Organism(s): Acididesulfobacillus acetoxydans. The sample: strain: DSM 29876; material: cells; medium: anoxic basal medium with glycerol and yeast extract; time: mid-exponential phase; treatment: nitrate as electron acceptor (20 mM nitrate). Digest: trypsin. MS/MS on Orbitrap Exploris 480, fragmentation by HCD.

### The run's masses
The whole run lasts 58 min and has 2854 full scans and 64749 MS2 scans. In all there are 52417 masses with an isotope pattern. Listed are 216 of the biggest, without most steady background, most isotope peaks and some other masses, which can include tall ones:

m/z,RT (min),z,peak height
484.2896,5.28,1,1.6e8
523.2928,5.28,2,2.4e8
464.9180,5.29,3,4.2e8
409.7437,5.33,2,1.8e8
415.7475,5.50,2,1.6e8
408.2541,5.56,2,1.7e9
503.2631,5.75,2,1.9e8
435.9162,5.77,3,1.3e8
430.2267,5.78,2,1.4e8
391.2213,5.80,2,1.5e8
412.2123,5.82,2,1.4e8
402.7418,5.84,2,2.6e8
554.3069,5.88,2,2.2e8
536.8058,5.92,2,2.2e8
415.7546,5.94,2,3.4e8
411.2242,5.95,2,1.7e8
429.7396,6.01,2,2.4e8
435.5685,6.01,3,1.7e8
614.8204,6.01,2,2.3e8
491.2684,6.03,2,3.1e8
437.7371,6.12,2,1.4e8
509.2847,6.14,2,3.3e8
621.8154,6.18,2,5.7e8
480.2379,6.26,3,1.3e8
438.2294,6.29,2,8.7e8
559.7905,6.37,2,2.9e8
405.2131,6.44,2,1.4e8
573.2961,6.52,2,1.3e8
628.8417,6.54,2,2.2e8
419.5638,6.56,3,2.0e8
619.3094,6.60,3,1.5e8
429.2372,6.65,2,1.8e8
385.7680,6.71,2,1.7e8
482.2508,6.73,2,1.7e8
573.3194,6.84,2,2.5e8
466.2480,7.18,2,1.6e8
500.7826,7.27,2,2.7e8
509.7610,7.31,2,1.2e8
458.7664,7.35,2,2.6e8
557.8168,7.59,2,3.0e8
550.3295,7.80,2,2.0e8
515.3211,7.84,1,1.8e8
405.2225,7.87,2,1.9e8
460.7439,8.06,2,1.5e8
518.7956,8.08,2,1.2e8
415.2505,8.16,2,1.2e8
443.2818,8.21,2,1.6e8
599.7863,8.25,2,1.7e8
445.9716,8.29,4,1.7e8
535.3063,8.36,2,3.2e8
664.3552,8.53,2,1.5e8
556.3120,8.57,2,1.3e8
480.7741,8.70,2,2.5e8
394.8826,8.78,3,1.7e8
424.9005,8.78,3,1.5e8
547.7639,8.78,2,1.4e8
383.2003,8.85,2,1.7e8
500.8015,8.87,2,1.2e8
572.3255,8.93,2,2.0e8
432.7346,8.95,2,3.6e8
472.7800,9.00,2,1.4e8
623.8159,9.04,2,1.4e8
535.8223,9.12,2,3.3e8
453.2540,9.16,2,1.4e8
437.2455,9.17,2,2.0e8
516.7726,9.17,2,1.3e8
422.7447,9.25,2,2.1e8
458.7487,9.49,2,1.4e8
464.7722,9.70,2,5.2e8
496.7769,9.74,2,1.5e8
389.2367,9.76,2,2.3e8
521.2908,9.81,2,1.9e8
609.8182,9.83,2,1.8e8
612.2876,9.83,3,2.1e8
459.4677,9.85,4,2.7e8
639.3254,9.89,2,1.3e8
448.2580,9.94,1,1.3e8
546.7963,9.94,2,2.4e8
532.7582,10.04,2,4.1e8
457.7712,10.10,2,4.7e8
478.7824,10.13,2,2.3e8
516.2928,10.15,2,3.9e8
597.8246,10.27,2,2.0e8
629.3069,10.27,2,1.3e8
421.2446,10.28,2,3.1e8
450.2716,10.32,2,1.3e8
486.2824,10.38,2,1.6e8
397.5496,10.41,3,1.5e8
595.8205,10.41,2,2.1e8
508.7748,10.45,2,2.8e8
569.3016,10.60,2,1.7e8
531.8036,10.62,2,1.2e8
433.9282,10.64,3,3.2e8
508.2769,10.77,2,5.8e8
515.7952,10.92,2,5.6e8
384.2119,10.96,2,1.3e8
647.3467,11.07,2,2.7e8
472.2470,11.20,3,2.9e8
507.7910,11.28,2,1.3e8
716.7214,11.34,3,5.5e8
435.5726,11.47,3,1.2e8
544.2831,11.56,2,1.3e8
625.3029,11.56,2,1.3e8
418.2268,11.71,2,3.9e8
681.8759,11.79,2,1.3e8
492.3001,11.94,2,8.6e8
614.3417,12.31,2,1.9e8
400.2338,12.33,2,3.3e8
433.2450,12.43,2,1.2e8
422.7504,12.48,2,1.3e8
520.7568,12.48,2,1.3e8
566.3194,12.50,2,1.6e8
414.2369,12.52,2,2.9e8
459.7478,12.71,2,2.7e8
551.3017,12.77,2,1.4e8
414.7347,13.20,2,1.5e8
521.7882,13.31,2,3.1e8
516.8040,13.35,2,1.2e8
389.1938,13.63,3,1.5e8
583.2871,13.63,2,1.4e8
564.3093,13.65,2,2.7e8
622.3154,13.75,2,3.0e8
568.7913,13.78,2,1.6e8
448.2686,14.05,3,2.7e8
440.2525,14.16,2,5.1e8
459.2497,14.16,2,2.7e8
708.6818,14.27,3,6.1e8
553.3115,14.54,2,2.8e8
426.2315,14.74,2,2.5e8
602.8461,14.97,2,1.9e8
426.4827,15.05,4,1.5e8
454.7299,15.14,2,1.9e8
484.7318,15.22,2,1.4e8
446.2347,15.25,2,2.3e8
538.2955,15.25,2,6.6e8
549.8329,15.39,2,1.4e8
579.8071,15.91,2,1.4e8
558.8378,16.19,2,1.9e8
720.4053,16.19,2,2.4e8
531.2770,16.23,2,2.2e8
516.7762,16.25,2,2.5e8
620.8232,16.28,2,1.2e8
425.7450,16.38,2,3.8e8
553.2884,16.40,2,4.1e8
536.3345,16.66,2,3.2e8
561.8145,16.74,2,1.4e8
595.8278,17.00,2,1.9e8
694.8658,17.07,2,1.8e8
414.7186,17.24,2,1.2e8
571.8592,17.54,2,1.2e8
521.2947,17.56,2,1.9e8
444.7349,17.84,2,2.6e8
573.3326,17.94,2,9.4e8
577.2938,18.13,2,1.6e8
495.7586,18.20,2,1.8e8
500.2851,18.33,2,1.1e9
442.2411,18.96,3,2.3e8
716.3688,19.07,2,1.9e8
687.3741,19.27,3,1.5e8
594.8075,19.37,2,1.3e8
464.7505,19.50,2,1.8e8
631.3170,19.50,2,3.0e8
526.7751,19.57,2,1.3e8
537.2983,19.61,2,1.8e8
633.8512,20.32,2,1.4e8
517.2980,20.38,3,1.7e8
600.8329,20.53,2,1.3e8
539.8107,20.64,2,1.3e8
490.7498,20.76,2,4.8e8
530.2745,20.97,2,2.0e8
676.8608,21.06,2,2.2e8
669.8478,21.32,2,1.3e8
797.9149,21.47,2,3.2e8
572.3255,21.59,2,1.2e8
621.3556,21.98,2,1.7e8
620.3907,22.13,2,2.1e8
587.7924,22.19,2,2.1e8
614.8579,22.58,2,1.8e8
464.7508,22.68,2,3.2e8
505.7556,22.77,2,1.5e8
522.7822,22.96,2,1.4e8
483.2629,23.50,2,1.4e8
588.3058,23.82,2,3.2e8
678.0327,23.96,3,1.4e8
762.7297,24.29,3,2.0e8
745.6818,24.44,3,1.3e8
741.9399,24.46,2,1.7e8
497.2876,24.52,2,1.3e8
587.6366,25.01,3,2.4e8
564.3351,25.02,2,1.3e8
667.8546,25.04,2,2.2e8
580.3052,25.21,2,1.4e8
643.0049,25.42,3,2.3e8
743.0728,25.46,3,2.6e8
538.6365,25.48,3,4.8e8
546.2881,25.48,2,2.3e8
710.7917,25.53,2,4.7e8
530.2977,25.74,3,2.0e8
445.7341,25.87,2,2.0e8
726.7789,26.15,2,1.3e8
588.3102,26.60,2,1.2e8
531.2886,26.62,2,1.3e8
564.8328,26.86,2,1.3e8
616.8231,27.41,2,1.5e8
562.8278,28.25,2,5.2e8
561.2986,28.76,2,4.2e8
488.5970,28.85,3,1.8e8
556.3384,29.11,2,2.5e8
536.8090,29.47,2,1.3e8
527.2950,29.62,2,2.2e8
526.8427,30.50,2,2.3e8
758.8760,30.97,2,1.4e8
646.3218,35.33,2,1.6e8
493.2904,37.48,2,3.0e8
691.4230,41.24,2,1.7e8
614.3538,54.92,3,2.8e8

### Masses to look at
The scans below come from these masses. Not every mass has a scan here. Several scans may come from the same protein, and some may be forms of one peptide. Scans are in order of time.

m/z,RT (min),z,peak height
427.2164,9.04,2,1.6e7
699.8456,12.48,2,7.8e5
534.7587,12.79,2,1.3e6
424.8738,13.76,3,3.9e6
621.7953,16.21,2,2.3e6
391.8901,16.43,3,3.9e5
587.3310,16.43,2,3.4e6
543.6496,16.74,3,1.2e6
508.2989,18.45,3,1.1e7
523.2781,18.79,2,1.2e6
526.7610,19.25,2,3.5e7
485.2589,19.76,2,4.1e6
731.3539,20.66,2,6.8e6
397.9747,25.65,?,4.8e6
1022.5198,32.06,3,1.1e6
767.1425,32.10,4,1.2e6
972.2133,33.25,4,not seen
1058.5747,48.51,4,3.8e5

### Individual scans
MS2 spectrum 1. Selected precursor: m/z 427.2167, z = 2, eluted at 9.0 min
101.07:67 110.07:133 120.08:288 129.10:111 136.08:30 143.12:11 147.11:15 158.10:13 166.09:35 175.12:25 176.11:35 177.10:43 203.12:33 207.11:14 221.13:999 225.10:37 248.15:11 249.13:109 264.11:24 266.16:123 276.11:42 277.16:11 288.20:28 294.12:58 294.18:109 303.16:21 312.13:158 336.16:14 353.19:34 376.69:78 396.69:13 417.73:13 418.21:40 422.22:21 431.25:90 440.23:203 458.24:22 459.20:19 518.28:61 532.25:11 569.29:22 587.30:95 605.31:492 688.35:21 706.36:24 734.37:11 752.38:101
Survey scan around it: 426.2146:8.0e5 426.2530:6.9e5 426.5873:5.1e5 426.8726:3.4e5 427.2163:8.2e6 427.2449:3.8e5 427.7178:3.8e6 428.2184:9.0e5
Annotation: {"110.07": "immonium H", "120.08": "immonium F", "166.09": "y(1)", "221.13": "a(2)", "225.10": "int SH", "249.13": "b(2)", "266.16": "int HK", "277.16": "y(2)-NH3", "294.12": "int SSH-H2O", "294.18": "y(2)", "303.16": "y(5) 2+", "312.13": "int SSH", "336.16": "b(3)", "353.19": "int SHK", "376.69": "y(6) 2+", "418.21": "precursor-H2O 2+", "431.25": "y(3)", "440.23": "int SSHK", "518.28": "y(4)", "587.30": "y(5)-H2O", "605.31": "y(5)", "688.35": "b(6)", "734.37": "y(6)-H2O", "752.38": "y(6)"}
Match: TFSSHKF (0.99)
Source protein: Methyltransferase domain protein (DEACI_2035, A0A8S0VXR8)

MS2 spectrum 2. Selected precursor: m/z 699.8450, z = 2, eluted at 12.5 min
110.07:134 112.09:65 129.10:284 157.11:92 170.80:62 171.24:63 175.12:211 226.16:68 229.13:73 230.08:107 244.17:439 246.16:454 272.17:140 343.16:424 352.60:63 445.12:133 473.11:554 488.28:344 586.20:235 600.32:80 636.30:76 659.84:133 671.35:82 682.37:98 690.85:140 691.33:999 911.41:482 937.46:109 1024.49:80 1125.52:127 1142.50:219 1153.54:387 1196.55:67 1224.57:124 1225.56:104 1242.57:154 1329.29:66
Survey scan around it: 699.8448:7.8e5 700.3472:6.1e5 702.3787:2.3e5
Annotation: {"112.09": "immonium R-NH3", "157.11": "y(1)-H2O", "175.12": "y(1)", "229.13": "y(2)-NH3", "230.08": "int ND", "246.16": "y(2)", "343.16": "int NDL", "488.28": "y(4)", "691.33": "precursor-NH3 2+", "911.41": "b(8)", "1024.49": "b(9)", "1153.54": "b(10)", "1224.57": "b(11)", "1225.56": "y(11)-NH3", "1242.57": "y(11)"}
Match: RAYAYGNDLEAR (0.90)
Source protein: Alcohol dehydrogenase (DEACI_1273, A0A8S0X475)

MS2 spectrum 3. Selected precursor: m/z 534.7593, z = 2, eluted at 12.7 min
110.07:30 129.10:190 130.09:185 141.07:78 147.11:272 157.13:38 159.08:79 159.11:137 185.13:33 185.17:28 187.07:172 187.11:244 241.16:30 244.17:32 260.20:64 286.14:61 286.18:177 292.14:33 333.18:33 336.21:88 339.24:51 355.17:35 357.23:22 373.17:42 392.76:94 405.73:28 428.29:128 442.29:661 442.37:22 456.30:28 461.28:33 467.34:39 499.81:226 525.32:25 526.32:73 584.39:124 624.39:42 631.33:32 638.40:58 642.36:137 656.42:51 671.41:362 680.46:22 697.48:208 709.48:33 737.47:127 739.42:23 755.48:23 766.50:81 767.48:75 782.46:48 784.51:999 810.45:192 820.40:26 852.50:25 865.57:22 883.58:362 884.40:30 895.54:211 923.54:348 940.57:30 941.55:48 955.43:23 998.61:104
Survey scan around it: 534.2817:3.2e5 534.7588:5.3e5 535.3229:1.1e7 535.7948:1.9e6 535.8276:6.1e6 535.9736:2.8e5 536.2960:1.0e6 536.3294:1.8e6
Annotation: {"129.10": "y(1)-H2O", "130.09": "y(1)-NH3", "147.11": "y(1)", "157.13": "a(2)", "185.13": "b(2)", "884.40": "y(7)", "955.43": "y(8)"}
Match: IAADEFM[Oxidation]QK (0.90)
Source protein: Phosphate-binding protein (DEACI_1036, A0A8S0VW57)
Another precursor seems to contribute: ADVSLRPALK (2+), giving b(2) 187.07, y(2) 260.20, b(3) 286.14, b(4) 373.17, y(5) 584.39, b(6) 642.36, y(6) 697.48, y(7) 784.51, b(8) 810.45, y(8) 883.58, b(9) 923.54

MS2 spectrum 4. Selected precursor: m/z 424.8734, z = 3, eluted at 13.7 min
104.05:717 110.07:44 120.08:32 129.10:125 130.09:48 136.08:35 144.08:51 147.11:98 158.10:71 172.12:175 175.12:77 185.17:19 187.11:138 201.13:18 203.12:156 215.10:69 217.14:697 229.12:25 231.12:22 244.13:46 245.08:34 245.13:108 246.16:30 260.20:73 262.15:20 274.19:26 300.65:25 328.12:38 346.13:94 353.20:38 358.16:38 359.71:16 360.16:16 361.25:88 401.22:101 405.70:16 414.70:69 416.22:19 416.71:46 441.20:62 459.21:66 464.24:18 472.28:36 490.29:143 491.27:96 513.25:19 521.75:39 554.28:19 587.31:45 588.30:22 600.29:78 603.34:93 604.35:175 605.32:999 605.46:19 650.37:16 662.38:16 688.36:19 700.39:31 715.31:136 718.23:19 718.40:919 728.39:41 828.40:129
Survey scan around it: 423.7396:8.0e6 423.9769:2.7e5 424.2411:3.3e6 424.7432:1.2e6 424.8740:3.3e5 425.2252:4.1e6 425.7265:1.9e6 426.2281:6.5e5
Annotation: {"104.05": "immonium M", "110.07": "immonium H", "175.12": "y(1)", "203.12": "a(2)", "231.12": "b(2)", "262.15": "y(2)", "300.65": "y(5) 2+", "358.16": "y(6) 2+", "405.70": "y(7)-H2O 2+", "414.70": "y(7) 2+", "464.24": "y(8) 2+", "513.25": "y(4)", "521.75": "y(9) 2+", "600.29": "y(5)", "715.31": "y(6)", "828.40": "y(7)"}
Match: MVDVLDSNHSR (0.99)
Source protein: Alcohol dehydrogenase (DEACI_1273, A0A8S0X475)

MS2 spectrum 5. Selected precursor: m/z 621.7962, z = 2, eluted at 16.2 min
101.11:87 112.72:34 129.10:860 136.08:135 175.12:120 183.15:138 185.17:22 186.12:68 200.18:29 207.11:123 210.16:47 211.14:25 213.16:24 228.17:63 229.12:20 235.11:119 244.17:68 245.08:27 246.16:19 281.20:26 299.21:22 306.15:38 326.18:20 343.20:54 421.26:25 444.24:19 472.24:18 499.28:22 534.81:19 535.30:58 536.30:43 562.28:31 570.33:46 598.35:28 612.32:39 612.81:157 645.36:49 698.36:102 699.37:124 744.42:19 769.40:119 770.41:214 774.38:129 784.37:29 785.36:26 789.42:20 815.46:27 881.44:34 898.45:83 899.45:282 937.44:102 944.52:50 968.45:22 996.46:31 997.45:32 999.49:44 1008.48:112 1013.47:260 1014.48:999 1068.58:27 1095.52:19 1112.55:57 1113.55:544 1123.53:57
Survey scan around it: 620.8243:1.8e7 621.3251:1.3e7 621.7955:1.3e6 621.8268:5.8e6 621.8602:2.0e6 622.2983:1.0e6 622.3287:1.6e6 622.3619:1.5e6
Annotation: {"136.08": "immonium Y", "175.12": "y(1)", "207.11": "a(2)", "235.11": "b(2)", "246.16": "y(2)", "306.15": "b(3)", "774.38": "y(7)", "937.44": "y(8)", "1008.48": "y(9)"}
Match: AYAYGNDLEAR (0.90)
Source protein: Alcohol dehydrogenase (DEACI_1273, A0A8S0X475)
Another precursor seems to contribute: KVDEAYNFVR (2+), giving b(2) 228.17, b(3) 343.20, y(3) 421.26, b(4) 472.24, y(4) 535.30, y(5) 698.36, y(6) 769.40, y(7) 898.45, y(8) 1013.47

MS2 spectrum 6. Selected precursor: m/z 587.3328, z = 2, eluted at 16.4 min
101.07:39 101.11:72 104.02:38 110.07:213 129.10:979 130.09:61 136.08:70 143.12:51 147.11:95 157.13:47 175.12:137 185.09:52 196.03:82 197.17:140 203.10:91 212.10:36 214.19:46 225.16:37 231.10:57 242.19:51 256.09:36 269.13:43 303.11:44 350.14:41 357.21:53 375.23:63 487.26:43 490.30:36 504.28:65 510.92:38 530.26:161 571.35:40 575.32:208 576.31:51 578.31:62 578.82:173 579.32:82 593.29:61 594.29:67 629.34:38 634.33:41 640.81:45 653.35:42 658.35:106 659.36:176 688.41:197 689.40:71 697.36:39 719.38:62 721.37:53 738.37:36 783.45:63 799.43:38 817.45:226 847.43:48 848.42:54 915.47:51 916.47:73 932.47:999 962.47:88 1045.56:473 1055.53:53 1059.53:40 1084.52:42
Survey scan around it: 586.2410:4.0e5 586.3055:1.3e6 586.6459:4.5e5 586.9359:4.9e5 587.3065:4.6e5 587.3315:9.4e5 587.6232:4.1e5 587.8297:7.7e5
Annotation: {"101.11": "a(1)", "175.12": "y(1)", "214.19": "a(2)", "225.16": "b(2)-NH3", "242.19": "b(2)", "357.21": "b(3)", "375.23": "y(3)", "487.26": "y(4)-NH3", "504.28": "y(4)", "575.32": "y(5)", "578.31": "precursor-H2O 2+", "578.82": "precursor-NH3 2+", "653.35": "b(6)-NH3", "688.41": "y(6)", "799.43": "b(7)", "817.45": "y(7)", "932.47": "y(8)", "1045.56": "y(9)"}
Match: KIDELAESIR (0.99)
Source protein: Probable cell division protein WhiA (whiA, A0A8S0W1P9)

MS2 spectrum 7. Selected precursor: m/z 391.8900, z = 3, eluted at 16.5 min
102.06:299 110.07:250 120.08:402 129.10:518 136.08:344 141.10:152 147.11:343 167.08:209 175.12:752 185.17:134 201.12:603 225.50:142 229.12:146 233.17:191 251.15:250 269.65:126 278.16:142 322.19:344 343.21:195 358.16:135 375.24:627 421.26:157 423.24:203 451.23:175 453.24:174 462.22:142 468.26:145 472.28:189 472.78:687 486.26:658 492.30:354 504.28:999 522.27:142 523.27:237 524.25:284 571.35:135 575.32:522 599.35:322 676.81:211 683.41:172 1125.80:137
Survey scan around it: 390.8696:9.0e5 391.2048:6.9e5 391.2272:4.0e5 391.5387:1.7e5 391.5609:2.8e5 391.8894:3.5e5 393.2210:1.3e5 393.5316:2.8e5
The same neutral mass as scan 6, in a different charge state and at about the same time. The peaks in common include that scan's y(1), y(3), y(4) and y(5).
Annotation: {"102.06": "immonium E", "175.12": "y(1)", "375.24": "y(3)", "486.26": "b(4)", "504.28": "y(4)", "571.35": "a(5)", "575.32": "y(5)", "599.35": "b(5)"}
Match: KIDELAESIR (0.99)
Source protein: Probable cell division protein WhiA (whiA, A0A8S0W1P9)

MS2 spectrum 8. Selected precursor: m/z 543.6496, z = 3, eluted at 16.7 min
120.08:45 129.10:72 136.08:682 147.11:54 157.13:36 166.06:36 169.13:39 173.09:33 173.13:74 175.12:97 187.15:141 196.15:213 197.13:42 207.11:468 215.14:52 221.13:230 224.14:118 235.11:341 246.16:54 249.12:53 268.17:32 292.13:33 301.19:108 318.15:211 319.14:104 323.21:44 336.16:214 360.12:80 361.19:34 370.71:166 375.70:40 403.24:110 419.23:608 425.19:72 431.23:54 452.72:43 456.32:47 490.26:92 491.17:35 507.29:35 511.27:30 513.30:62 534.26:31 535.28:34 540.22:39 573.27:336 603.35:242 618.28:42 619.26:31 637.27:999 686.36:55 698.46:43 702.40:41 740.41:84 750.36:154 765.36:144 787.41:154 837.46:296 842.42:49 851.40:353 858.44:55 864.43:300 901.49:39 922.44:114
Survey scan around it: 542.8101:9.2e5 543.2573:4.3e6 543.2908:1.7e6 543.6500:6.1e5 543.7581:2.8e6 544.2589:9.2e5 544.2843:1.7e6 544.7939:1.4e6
Annotation: {"129.10": "y(1)-H2O", "147.11": "y(1)", "456.32": "y(4)", "698.46": "y(6)"}
Match: KTVNTAGSTALEPLVK (0.60)
Source protein: Phosphate-binding protein (DEACI_1036, A0A8S0VW57), if the peptide is right
Another precursor seems to contribute: YATLPDM[Oxidation]MK (2+), giving b(2) 235.11, b(3) 336.16, y(3) 425.19, y(4) 540.22, y(5) 637.27, y(6) 750.36, y(7) 851.40, y(8) 922.44

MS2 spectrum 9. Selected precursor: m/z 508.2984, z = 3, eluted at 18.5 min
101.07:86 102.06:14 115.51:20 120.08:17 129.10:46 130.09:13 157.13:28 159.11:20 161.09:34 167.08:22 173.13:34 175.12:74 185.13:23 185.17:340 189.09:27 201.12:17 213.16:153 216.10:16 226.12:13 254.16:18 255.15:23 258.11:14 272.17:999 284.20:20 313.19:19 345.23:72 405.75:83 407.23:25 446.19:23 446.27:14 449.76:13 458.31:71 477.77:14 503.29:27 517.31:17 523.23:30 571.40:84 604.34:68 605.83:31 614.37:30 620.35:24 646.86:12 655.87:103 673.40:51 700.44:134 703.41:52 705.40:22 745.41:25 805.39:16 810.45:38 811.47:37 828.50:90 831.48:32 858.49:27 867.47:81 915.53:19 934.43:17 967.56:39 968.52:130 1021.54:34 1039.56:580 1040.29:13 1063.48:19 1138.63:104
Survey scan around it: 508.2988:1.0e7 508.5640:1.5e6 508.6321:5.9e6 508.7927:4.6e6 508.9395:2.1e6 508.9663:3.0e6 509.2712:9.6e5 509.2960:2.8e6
Annotation: {"101.07": "immonium Q", "173.13": "int IS-CO", "175.12": "y(1)", "185.17": "a(2)", "201.12": "int IS", "213.16": "b(2)", "226.12": "int PQ", "254.16": "y(2)-H2O", "255.15": "y(2)-NH3", "272.17": "y(2)", "284.20": "b(3)", "620.35": "y(11) 2+", "646.86": "y(12)-H2O 2+", "655.87": "y(12) 2+", "705.40": "y(13) 2+", "1138.63": "y(10)"}
Match: IVATGPQISLRDPR (0.90)
Source protein: Antirepressor regulating drug resistance protein (DEACI_0897, A0A8S0Y225)
Another precursor seems to contribute: TSQEIIGLR (2+), giving b(2) 189.09, y(3) 345.23, b(4) 446.19, y(4) 458.31, y(5) 571.40, y(6) 700.44, y(7) 828.50, y(8) 915.53

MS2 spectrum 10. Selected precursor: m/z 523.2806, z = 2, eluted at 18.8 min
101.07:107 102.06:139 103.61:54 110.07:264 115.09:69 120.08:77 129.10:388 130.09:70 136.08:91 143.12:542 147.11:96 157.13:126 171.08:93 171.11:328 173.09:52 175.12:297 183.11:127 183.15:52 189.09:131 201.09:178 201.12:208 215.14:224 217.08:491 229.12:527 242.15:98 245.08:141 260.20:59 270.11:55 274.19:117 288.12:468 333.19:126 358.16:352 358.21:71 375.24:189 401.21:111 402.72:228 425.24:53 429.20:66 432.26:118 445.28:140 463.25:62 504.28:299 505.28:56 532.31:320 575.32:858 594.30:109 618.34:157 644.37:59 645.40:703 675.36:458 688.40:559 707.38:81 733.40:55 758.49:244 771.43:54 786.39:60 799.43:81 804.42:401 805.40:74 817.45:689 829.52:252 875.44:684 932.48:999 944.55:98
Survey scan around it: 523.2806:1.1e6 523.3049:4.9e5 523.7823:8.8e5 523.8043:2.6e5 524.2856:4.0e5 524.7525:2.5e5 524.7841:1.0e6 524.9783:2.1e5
Against scan 7, the neutral mass is about 128.10 Da lighter. Shared peaks include scan 7's y(1), y(3), y(4) and y(5). Moved by the same mass: scan 7's b(4) to 358.16 (b(3) here).
Annotation: {"102.06": "immonium E", "175.12": "y(1)", "201.12": "a(2)", "229.12": "b(2)", "270.11": "int AES-H2O", "288.12": "int AES", "358.16": "b(3)", "358.21": "y(3)-NH3", "375.24": "y(3)", "401.21": "int LAES", "429.20": "int DELA", "504.28": "y(4)", "575.32": "y(5)", "688.40": "y(6)", "799.43": "y(7)-H2O", "817.45": "y(7)", "932.48": "y(8)"}
Match: IDELAESIR (0.98)
Source protein: Probable cell division protein WhiA (whiA, A0A8S0W1P9)
Another precursor seems to contribute: AVAEGWVSAR (2+), giving b(2) 171.11, y(3) 333.19, y(4) 432.26, y(5) 618.34, y(6) 675.36, y(8) 875.44

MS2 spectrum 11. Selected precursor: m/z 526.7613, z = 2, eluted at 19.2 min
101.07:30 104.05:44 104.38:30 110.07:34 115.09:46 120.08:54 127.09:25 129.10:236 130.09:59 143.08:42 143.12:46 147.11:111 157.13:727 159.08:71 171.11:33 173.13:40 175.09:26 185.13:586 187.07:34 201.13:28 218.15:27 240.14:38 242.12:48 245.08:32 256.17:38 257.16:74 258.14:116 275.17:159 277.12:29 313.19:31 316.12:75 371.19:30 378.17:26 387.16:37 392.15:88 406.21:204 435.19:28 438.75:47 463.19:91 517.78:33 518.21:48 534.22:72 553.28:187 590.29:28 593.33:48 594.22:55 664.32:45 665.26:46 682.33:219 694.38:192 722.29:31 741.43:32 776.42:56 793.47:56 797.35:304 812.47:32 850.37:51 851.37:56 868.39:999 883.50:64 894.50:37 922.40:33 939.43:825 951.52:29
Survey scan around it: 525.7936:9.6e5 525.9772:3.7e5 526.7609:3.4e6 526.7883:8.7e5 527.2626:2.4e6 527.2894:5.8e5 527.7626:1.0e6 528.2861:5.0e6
Compared with scan 3, the neutral mass is about 16.00 Da lighter. Shared peaks include scan 3's b(2) and y(1). Moved by the same mass: that scan's y(7) to 868.39, y(8) to 939.43.
Annotation: {"101.07": "immonium Q", "104.05": "immonium M", "115.09": "int AA-CO", "120.08": "immonium F", "129.10": "y(1)-H2O", "130.09": "y(1)-NH3", "143.08": "int AA", "147.11": "y(1)", "157.13": "a(2)", "185.13": "b(2)", "187.07": "int AD", "245.08": "int DE", "256.17": "b(3)", "257.16": "y(2)-H2O", "258.14": "y(2)-NH3", "275.17": "y(2)", "277.12": "int EF", "316.12": "int ADE", "387.16": "int AADE", "392.15": "int DEF", "406.21": "y(3)", "463.19": "int ADEF", "553.28": "y(4)", "664.32": "y(5)-H2O", "682.33": "y(5)", "797.35": "y(6)", "851.37": "y(7)-NH3", "868.39": "y(7)", "922.40": "y(8)-NH3", "939.43": "y(8)"}
Match: IAADEFMQK (0.99)
Source protein: Phosphate-binding protein (DEACI_1036, A0A8S0VW57)
Another precursor seems to contribute: TGTVTFEVAK (2+), giving b(2) 159.08, y(2) 218.15, y(5) 593.33, y(6) 694.38, y(8) 894.50, y(9) 951.52

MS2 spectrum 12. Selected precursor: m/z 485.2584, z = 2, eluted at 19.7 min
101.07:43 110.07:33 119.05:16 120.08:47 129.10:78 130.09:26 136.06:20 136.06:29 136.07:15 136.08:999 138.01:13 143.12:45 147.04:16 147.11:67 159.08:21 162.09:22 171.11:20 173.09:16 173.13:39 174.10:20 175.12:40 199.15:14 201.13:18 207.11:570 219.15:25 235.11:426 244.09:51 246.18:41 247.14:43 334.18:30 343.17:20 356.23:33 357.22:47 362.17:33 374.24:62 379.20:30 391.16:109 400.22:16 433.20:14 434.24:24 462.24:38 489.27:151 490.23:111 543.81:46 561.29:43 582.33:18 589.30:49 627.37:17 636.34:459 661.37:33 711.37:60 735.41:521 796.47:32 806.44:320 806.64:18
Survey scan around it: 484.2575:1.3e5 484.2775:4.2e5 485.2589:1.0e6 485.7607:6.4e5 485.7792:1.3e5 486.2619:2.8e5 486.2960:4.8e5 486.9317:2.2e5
Annotation: {"101.07": "immonium Q", "120.08": "immonium F", "129.10": "y(1)-H2O", "130.09": "y(1)-NH3", "136.08": "immonium Y", "143.12": "int AV-CO", "147.11": "y(1)", "171.11": "int AV", "207.11": "a(2)", "219.15": "int VF-CO", "235.11": "b(2)", "244.09": "int DQ", "246.18": "y(2)", "247.14": "int VF", "334.18": "b(3)", "343.17": "int DQV", "356.23": "y(3)-H2O", "357.22": "y(3)-NH3", "362.17": "int VFD", "374.24": "y(3)", "391.16": "int FDQ", "489.27": "y(4)", "636.34": "y(5)", "735.41": "y(6)", "806.44": "y(7)"}
Match: YAVFDQVK (0.99)
Source protein: Alcohol dehydrogenase (DEACI_1273, A0A8S0X475)

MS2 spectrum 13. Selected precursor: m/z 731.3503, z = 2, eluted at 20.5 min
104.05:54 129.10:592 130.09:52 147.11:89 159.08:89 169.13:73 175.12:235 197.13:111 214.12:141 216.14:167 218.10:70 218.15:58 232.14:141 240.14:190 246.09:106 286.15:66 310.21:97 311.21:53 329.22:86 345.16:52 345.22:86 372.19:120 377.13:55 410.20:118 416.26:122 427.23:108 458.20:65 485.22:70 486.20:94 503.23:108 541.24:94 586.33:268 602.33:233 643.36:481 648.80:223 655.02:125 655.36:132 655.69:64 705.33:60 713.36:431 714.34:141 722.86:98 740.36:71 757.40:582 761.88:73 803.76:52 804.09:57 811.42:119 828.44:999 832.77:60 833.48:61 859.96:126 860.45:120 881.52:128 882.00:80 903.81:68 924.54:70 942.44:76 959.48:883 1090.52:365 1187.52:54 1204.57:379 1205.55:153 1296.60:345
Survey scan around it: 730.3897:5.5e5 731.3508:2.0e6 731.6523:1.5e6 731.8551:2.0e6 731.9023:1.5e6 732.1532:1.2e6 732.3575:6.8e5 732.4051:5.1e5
Annotation: {"104.05": "immonium M", "159.08": "b(2)", "175.12": "y(1)", "214.12": "int VN", "218.10": "int NM-CO", "232.14": "y(2)", "240.14": "b(3)-H2O", "246.09": "int NM", "345.16": "int VNM", "345.22": "y(3)", "372.19": "b(4)", "377.13": "int NMM", "485.22": "b(5)-H2O", "486.20": "b(5)-NH3", "503.23": "b(5)", "586.33": "y(6)", "643.36": "y(7)", "757.40": "y(8)", "811.42": "y(9)-NH3", "828.44": "y(9)", "959.48": "y(10)", "1090.52": "y(11)", "1204.57": "y(12)"}
Match: GTVNMMANGPGSLGR (0.90)
Source protein: Antirepressor regulating drug resistance protein (DEACI_0897, A0A8S0Y225)

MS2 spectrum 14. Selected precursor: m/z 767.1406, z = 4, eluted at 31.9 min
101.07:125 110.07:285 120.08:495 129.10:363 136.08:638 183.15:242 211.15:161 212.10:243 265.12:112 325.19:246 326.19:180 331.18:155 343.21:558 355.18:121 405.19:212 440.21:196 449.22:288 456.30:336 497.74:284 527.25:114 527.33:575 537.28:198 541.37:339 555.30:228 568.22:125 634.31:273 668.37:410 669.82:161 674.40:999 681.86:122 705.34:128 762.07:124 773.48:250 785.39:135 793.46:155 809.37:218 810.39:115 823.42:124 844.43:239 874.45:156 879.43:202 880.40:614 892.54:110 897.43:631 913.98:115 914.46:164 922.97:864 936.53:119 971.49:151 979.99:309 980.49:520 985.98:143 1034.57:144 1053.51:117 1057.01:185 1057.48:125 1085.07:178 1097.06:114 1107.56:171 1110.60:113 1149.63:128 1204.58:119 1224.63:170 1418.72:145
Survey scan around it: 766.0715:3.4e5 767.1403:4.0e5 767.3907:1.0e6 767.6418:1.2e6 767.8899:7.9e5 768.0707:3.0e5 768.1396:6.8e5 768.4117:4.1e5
Annotation: {"101.07": "a(1)", "110.07": "immonium H", "120.08": "immonium F", "136.08": "immonium Y", "183.15": "int PI-CO", "211.15": "int PI", "212.10": "int NP", "325.19": "int PIN", "326.19": "y(3)-NH3", "343.21": "y(3)", "405.19": "b(8)-NH3 2+", "440.21": "b(9)-H2O 2+", "449.22": "b(9) 2+", "456.30": "y(4)", "497.74": "b(10) 2+", "527.33": "y(5)", "568.22": "b(5)-NH3", "674.40": "y(6)", "773.48": "y(7)", "874.45": "y(16) 2+", "880.40": "b(9)-NH3", "897.43": "b(9)", "913.98": "y(17)-H2O 2+", "914.46": "y(17)-NH3 2+", "922.97": "y(17) 2+", "936.53": "y(8)", "971.49": "y(18)-NH3 2+", "979.99": "y(18) 2+", "980.49": "y(18) 2+ M+1", "1085.07": "y(20) 2+", "1107.56": "b(11)", "1110.60": "y(10)", "1204.58": "b(12)-NH3", "1224.63": "y(11)", "1418.72": "y(13)"}
Match: QGDFHIGAAPINPSELGHNSSYVFALPAR (0.99)
Source protein: Antirepressor regulating drug resistance protein (DEACI_0897, A0A8S0Y225)

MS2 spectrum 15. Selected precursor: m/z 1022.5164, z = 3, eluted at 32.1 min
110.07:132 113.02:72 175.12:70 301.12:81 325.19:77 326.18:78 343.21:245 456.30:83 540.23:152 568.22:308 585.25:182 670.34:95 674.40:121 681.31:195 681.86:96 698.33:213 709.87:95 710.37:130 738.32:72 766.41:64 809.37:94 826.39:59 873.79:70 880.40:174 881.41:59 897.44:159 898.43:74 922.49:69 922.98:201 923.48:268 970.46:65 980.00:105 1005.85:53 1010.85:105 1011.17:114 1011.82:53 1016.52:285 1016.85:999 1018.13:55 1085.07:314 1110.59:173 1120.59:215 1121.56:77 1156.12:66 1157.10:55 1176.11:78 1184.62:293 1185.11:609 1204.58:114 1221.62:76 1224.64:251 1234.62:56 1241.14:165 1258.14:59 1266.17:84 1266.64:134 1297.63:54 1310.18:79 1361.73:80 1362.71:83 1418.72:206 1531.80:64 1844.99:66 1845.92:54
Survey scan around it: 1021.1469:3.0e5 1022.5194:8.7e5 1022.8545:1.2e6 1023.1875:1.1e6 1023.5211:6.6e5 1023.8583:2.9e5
Same neutral mass as scan 14, in a different charge state and at about the same time. Recurring here: that scan's y(4), y(6), y(10), y(11), y(13), y(17) 2+, y(18) 2+ and y(20) 2+.
Annotation: {"110.07": "immonium H", "175.12": "y(1)", "301.12": "b(3)", "325.19": "int PIN", "326.18": "y(3)-NH3", "343.21": "y(3)", "456.30": "y(4)", "568.22": "b(5)-NH3", "585.25": "b(5)", "670.34": "a(6)", "674.40": "y(6)", "681.31": "b(6)-NH3", "698.33": "b(6)", "709.87": "y(13) 2+", "738.32": "b(7)-NH3", "766.41": "y(14) 2+", "809.37": "b(8)-NH3", "826.39": "b(8)", "880.40": "b(9)-NH3", "897.44": "b(9)", "922.49": "y(26) 3+", "922.98": "y(17) 2+", "923.48": "y(17) 2+ M+1", "980.00": "y(18) 2+", "1016.52": "precursor-H2O 3+", "1016.85": "precursor-NH3 3+", "1085.07": "y(20) 2+", "1110.59": "y(10)", "1120.59": "y(21) 2+", "1156.12": "y(22) 2+", "1176.11": "y(23)-NH3 2+", "1184.62": "y(23) 2+", "1185.11": "y(23) 2+ M+1", "1204.58": "b(12)-NH3", "1221.62": "b(12)", "1224.64": "y(11)", "1241.14": "y(24) 2+", "1361.73": "y(12)", "1418.72": "y(13)", "1531.80": "y(14)"}
Match: QGDFHIGAAPINPSELGHNSSYVFALPAR (0.99)
Source protein: Antirepressor regulating drug resistance protein (DEACI_0897, A0A8S0Y225)

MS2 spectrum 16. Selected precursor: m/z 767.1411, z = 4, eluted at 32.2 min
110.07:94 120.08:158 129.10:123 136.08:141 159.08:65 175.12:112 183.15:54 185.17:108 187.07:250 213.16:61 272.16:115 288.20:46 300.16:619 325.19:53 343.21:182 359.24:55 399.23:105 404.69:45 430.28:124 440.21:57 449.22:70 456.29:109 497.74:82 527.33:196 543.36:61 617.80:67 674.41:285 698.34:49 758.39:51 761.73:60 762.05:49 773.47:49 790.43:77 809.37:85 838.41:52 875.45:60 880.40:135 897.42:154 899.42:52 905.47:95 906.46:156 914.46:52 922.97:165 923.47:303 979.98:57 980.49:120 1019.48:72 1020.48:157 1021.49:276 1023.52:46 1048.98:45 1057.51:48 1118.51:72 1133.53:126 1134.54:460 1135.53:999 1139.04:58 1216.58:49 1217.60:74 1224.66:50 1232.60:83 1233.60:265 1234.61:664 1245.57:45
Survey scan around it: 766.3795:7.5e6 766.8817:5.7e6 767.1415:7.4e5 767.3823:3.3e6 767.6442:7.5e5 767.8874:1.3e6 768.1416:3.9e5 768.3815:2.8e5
The same precursor as scan 14 and at about the same time. The peaks in common include that scan's y(3), y(4), y(5), y(6), y(7), y(11), y(17) 2+ and y(18) 2+.
Annotation: {"110.07": "immonium H", "120.08": "immonium F", "136.08": "immonium Y", "175.12": "y(1)", "325.19": "int PIN", "343.21": "y(3)", "404.69": "b(8)-H2O 2+", "440.21": "b(9)-H2O 2+", "449.22": "b(9) 2+", "456.29": "y(4)", "497.74": "b(10) 2+", "527.33": "y(5)", "674.41": "y(6)", "698.34": "b(6)", "773.47": "y(7)", "809.37": "b(8)-NH3", "880.40": "b(9)-NH3", "897.42": "b(9)", "914.46": "y(17)-NH3 2+", "922.97": "y(17) 2+", "923.47": "y(17) 2+ M+1", "979.98": "y(18) 2+", "1224.66": "y(11)"}
Match: QGDFHIGAAPINPSELGHNSSYVFALPAR (0.90)
Source protein: Antirepressor regulating drug resistance protein (DEACI_0897, A0A8S0Y225)
Another precursor seems to contribute: DAIVNDDDMIAALR (2+), giving b(2) 187.07, y(2) 288.20, b(3) 300.16, y(3) 359.24, y(4) 430.28, y(5) 543.36, y(10) 1133.53, y(11) 1232.60

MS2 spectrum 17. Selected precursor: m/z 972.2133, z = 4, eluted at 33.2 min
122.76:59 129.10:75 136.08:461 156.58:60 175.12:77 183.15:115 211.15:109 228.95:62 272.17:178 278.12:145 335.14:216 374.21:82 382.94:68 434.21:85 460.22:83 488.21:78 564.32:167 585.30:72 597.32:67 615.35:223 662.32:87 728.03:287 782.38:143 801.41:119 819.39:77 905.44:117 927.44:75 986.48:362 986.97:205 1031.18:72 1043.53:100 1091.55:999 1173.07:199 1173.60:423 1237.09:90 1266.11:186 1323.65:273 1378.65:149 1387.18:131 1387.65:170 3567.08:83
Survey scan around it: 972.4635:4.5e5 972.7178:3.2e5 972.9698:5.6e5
Annotation: {"129.10": "y(1)-H2O", "136.08": "immonium Y", "183.15": "int PI-CO", "211.15": "int PI", "278.12": "b(2)", "335.14": "b(3)", "374.21": "int YPI", "434.21": "b(4)", "488.21": "b(5)-NH3", "597.32": "y(11) 2+", "615.35": "y(6)", "728.03": "y(19) 3+", "782.38": "y(20) 3+", "801.41": "y(8)", "986.48": "y(17) 2+", "1091.55": "y(19) 2+", "1173.07": "y(20) 2+", "1237.09": "y(21) 2+", "1378.65": "y(24)-NH3 2+", "1387.18": "y(24) 2+"}
Match: YNGVAYSASTVENGQYPIYAFEHMYTKGEPTGNVK (0.90)
Source protein: Phosphate-binding protein (DEACI_1036, A0A8S0VW57)

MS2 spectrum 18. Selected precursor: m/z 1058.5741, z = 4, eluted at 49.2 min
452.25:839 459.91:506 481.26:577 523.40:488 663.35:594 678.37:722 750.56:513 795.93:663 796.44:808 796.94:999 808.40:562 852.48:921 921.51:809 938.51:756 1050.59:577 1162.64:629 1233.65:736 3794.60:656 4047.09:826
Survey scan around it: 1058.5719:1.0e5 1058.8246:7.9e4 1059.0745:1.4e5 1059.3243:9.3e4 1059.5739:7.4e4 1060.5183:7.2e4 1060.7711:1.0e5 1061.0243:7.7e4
Annotation: {"452.25": "y(4)", "795.93": "b(15) 2+", "852.48": "b(16) 2+", "921.51": "y(8)", "1162.64": "b(11)", "1233.65": "b(12)"}
Match: GKDLVDHQVAVAPFLIIVNNDVPVDNLSQAQLQDIFTGK (0.60)
Source protein: Phosphate-binding protein (DEACI_1036, A0A8S0VW57), if the peptide is right

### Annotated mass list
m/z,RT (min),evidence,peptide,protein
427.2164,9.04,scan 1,TFSSHKF,Methyltransferase domain protein (A0A8S0VXR8)
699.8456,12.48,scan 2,RAYAYGNDLEAR,Alcohol dehydrogenase (A0A8S0X475)
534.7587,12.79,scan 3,IAADEFM[Oxidation]QK,Phosphate-binding protein (A0A8S0VW57)
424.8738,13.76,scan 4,MVDVLDSNHSR,Alcohol dehydrogenase (A0A8S0X475)
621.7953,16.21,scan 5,AYAYGNDLEAR,Alcohol dehydrogenase (A0A8S0X475)
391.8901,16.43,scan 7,KIDELAESIR,whiA
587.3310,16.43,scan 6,KIDELAESIR,whiA
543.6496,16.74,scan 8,KTVNTAGSTALEPLVK (uncertain),"Phosphate-binding protein (A0A8S0VW57), if the peptide is right"
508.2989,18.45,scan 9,IVATGPQISLRDPR,Antirepressor regulating drug resistance protein (A0A8S0Y225)
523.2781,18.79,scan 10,IDELAESIR,whiA
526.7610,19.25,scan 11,IAADEFMQK,Phosphate-binding protein (A0A8S0VW57)
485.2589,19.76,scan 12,YAVFDQVK,Alcohol dehydrogenase (A0A8S0X475)
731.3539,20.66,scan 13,GTVNMMANGPGSLGR,Antirepressor regulating drug resistance protein (A0A8S0Y225)
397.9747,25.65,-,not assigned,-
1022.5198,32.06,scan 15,QGDFHIGAAPINPSELGHNSSYVFALPAR,Antirepressor regulating drug resistance protein (A0A8S0Y225)
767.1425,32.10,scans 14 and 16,QGDFHIGAAPINPSELGHNSSYVFALPAR,Antirepressor regulating drug resistance protein (A0A8S0Y225)
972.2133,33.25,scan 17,YNGVAYSASTVENGQYPIYAFEHMYTKGEPTGNVK,Phosphate-binding protein (A0A8S0VW57)
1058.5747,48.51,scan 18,GKDLVDHQVAVAPFLIIVNNDVPVDNLSQAQLQDIFTGK (uncertain),"Phosphate-binding protein (A0A8S0VW57), if the peptide is right"

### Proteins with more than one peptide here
- Scans 2, 4, 5 and 12: 4 peptides of Alcohol dehydrogenase (DEACI_1273, A0A8S0X475). These scans cover residues 57-75 and 238-249 of its 392 residues.
- Scans 3, 11 and 17: 2 peptides of Phosphate-binding protein (DEACI_1036, A0A8S0VW57). These scans cover residues 59-67 and 225-259 of its 289 residues. Scans 8 and 18 may belong here too.
- Scans 6, 7 and 10: 2 peptides of Probable cell division protein WhiA (whiA, A0A8S0W1P9). These scans cover residues 299-308 of its 326 residues.
- Scans 9, 13, 14, 15 and 16: 3 peptides of Antirepressor regulating drug resistance protein (DEACI_0897, A0A8S0Y225). These scans cover residues 428-441, 466-494 and 674-688 of its 690 residues.